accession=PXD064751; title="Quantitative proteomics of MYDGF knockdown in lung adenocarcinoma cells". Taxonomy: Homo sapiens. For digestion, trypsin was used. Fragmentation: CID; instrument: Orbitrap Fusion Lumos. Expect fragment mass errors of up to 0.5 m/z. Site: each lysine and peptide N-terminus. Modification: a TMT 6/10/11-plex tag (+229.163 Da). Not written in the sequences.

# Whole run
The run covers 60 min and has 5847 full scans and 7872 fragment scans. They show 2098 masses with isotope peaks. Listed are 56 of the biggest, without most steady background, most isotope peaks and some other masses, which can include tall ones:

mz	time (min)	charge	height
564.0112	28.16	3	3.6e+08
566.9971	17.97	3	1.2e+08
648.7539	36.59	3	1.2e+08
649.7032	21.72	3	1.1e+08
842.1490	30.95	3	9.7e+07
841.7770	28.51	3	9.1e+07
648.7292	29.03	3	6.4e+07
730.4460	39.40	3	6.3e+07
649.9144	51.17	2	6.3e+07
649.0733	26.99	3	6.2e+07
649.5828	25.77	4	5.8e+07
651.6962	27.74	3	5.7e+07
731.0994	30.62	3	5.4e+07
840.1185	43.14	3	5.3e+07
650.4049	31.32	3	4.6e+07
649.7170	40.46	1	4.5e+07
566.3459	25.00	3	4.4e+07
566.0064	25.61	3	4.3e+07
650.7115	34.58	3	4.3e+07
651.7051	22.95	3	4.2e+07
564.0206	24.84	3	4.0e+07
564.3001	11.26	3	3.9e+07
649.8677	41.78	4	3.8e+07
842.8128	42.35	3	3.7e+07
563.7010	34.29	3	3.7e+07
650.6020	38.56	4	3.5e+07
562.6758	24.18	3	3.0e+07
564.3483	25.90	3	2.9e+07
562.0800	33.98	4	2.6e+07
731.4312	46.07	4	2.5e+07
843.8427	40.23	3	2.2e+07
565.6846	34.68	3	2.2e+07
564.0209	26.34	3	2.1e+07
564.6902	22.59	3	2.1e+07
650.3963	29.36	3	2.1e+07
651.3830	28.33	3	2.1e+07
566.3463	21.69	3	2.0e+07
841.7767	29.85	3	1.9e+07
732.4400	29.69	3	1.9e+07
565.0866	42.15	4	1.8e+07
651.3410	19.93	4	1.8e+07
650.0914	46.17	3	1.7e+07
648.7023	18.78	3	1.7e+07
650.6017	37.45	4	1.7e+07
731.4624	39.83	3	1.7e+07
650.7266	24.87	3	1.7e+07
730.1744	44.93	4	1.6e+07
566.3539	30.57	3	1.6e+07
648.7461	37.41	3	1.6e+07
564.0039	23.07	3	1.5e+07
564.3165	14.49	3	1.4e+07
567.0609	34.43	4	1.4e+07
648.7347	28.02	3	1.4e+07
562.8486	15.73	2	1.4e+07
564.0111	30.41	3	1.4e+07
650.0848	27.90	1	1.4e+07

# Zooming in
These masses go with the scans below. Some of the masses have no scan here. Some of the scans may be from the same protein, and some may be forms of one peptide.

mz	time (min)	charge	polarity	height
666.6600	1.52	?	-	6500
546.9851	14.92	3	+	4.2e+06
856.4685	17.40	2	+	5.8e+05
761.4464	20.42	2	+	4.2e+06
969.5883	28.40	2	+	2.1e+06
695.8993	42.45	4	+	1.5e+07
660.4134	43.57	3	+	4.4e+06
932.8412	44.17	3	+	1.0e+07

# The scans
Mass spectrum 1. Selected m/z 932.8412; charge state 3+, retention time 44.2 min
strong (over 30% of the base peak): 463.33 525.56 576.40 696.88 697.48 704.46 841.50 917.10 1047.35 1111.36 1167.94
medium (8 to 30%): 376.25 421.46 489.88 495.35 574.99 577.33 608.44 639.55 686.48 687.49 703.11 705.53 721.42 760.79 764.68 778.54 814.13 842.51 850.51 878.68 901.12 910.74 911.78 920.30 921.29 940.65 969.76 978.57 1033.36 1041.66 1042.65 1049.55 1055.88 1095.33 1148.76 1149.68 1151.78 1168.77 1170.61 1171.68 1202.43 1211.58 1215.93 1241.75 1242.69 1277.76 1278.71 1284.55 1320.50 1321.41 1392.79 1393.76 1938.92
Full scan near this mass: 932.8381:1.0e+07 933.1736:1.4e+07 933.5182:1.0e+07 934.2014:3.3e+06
Annotated peaks: y1 +K at 376.25, y2 +S at 463.33, y3 +L at 576.40, y4 +Q at 704.46, y5 +H at 841.50, y5++ at 421.46, y6 +V at 940.65, y7 +T at 1041.66, y8 +E at 1170.61, y9 +A at 1241.75, y10++ +Y at 703.11, y11++ +D at 760.79, y17++ at 1095.33, y18++ +I at 1151.78, y19++ +Q at 1215.93, b2 +HQ at 495.35, b3 +I at 608.44, b4 +L at 721.42, b5 +E at 850.51, b6 +Q at 978.57, b6++ at 489.88, b7 +A at 1049.55, b7++ at 525.56, b8 +V at 1148.76, b8++ at 574.99, b9 +E at 1277.76, b9++ at 639.55, b10 +D at 1392.79, b10++ at 696.88, b11++ +Y at 778.54, b12++ +A at 814.13, b13++ +E at 878.68, b16++ +TVH at 1047.35, b17++ +Q at 1111.36, b18++ +L at 1167.94, b19++ +S at 1211.58, y4-H2O at 686.48, y4-NH3 at 687.49, y14-H2O++ at 901.12, y3 M+1 at 577.33, y4 M+1 at 705.53, y5 M+1 at 842.51, y7 M+1 at 1042.65, b8 M+1 at 1149.68, y8 M+1 at 1171.68, y9 M+1 at 1242.69, b9 M+1 at 1278.71, b10 M+1 at 1393.76
Leading candidate: HQILEQAVEDYAETVHQLSK, almost certain, 99%
From: Spectrin beta chain, non-erythrocytic 1 (SPTBN1, Q01082)

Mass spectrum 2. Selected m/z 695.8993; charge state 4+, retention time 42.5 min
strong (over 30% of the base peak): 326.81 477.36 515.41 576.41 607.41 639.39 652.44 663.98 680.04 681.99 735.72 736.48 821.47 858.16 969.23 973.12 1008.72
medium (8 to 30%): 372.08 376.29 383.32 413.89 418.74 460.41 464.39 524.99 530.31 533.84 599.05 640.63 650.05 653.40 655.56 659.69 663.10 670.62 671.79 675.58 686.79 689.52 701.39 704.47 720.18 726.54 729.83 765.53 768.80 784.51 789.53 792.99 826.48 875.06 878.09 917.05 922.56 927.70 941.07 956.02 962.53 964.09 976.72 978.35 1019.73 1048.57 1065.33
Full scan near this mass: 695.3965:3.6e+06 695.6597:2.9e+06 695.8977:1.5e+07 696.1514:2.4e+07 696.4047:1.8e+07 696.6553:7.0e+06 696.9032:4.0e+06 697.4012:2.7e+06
Annotated peaks: y1 +K at 376.29, y2 +T at 477.36, y3 +V at 576.41, y4 +L at 689.52, y5 +H at 826.48, y5++ at 413.89, y6++ +T at 464.39, y9++ +GLV at 599.05, y10++ +L at 655.56, y11++ +E at 720.18, y12++ +E at 784.51, y13++ +M[+15.9949] at 858.16, y14++ +E at 922.56, y15++ +T at 973.12, y16++ +A at 1008.72, y17++ +L at 1065.33, b3 +TAL at 515.41, b4 +H at 652.44, b4++ at 326.81, b5 +L at 765.53, b5++ at 383.32, b8++ +ATE at 533.84, b9++ +M[+15.9949] at 607.41, b10++ +E at 671.79, b12++ +EL at 792.99, b13++ +G at 821.47, b14++ +L at 878.09, b16++ +VT at 978.35, b16-H2O++ at 969.23, y6 or b15++ at 927.70, b4 M+1 at 653.40
Leading candidate: TALHLATEM[+15.9949]EELGLVTHLVTK, almost certain, 99%
From: Nuclear factor NF-kappa-B p100 subunit (NFKB2, Q00653)

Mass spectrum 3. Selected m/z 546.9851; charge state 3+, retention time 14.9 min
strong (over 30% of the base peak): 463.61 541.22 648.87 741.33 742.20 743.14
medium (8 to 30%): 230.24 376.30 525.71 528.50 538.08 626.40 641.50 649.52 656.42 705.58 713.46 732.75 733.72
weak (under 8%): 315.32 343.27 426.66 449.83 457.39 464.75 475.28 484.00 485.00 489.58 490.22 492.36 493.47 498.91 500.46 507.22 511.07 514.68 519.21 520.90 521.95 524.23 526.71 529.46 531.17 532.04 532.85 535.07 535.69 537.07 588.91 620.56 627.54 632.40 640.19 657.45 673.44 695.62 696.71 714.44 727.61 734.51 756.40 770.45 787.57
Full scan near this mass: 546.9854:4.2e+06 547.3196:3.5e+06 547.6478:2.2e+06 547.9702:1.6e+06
Annotated peaks: y1 +K at 376.30, y3 +YS at 626.40, y4 +S at 713.46, y6++ +NR at 492.36, y10++ at 648.87, b1 +I at 343.27, b3 +GG at 457.39, b4 +A at 528.50, b5 +Q at 656.42, b6 +N at 770.45, b7++ +R at 463.61, b10++ +SYS at 632.40, a1 at 315.32, p-H2O+++ at 541.22, b4 M+1 at 529.46, y3 M+1 at 627.54, b5 M+1 at 657.45, y4 M+1 at 714.44
Leading candidate: IGGAQNRSYSK, almost certain, 99%
From: Macrophage migration inhibitory factor (MIF, P14174)

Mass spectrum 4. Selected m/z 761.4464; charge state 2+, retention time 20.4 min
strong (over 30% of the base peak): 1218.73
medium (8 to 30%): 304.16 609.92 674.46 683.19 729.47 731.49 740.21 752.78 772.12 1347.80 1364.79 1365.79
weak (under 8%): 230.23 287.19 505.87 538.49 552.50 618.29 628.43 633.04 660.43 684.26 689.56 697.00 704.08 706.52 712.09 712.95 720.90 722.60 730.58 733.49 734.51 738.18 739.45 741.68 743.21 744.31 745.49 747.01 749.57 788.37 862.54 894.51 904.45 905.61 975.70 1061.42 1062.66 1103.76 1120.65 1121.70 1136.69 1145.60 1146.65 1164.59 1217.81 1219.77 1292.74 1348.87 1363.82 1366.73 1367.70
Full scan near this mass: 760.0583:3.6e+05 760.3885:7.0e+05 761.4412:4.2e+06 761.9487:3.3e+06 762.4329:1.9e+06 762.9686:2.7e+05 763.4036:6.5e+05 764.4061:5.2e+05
Annotated peaks: y2 +ER at 304.16, y5 +LQD at 660.43, y7 +KQ at 1145.60, b2 +FK at 734.51, b3 +Q at 862.54, b4 +L at 975.70, b5 +Q at 1103.76, b6 +D at 1218.73, b6++ at 609.92, b7 +E at 1347.80, b7++ at 674.46, a2 at 706.52, p-H2O++ at 752.78, y7 M+1 at 1146.65, b6 M+1 at 1219.77, b7 M+1 at 1348.87
Leading candidate: FKQLQDER, almost certain, 99%
From: a variant or close relative of Spectrin beta chain, non-erythrocytic 1 (SPTBN1, Q01082)

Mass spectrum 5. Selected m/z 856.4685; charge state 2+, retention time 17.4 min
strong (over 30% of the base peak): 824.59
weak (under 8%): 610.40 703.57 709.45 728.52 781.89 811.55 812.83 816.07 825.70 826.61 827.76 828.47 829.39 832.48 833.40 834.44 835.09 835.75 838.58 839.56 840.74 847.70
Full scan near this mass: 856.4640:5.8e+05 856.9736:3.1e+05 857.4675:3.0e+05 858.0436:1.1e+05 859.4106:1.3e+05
Annotated peaks: y5 at 832.48, y5 M+1 at 833.40
Leading candidate: M[+15.9949]VQFEENGRK, about even, 60%
From: T-complex protein 1 subunit gamma (CCT3, P49368), if the peptide is right

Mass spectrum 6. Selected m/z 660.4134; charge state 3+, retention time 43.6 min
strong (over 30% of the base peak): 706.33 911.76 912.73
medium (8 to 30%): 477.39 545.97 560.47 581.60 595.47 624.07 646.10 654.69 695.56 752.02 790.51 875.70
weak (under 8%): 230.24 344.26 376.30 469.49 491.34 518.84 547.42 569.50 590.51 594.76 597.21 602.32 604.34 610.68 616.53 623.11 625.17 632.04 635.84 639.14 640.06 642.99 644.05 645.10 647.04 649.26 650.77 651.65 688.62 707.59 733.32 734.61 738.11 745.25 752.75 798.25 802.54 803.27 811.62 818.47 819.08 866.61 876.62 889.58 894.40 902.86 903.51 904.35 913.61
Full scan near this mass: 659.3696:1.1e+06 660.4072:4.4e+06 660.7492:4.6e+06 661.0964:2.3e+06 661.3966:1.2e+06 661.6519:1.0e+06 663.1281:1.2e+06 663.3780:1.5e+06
Annotated peaks: y1 +K at 376.30, y2 +T at 477.39, y3 +L at 590.51, y5 +EA at 790.51, y6 +V at 889.58, y7++ +K at 624.07, b1 +N at 344.26, b2 +F at 491.34, b3 +I at 604.34, b5++ +EK at 545.97, b6++ +V at 595.47, b8++ +EA at 695.56, b9++ +L at 752.02, b10++ +T at 802.54, p-H2O+++ at 654.69
Leading candidate: NFIEKVEALTK, almost certain, 99%
From: FACT complex subunit SPT16 (SUPT16H, Q9Y5B9)

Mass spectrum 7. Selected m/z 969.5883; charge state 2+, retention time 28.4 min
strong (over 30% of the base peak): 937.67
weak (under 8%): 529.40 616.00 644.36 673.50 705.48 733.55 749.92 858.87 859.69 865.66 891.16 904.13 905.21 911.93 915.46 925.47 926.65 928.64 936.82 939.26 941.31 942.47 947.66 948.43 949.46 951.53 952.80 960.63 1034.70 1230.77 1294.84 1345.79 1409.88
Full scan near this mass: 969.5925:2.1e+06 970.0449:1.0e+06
Annotated peaks: y2 +KK at 733.55, y4 +TL at 947.66, y7 +M[+15.9949]IS at 1294.84, y8 +D at 1409.88, b3 +ALD at 529.40, b4 +D at 644.36, p-H2O++ at 960.63
Leading candidate: ALDDM[+15.9949]ISTLKK, highly likely, 90%
From: T-complex protein 1 subunit gamma (CCT3, P49368)

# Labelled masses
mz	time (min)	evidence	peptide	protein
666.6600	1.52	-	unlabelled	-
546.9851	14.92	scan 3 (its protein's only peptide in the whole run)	IGGAQNRSYSK	MIF (rests on one peptide)
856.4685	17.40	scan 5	M[+15.9949]VQFEENGRK (uncertain)	CCT3, if the peptide is right
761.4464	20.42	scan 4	FKQLQDER	a variant or close relative of SPTBN1
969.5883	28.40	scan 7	ALDDM[+15.9949]ISTLKK	CCT3
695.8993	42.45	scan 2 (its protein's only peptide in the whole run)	TALHLATEM[+15.9949]EELGLVTHLVTK	NFKB2 (rests on one peptide)
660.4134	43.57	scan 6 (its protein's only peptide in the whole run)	NFIEKVEALTK	SUPT16H (rests on one peptide)
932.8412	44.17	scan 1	HQILEQAVEDYAETVHQLSK	SPTBN1

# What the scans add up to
- Scans 1 and 4: 2 peptides of Spectrin beta chain, non-erythrocytic 1 (SPTBN1, Q01082) or of its close relatives.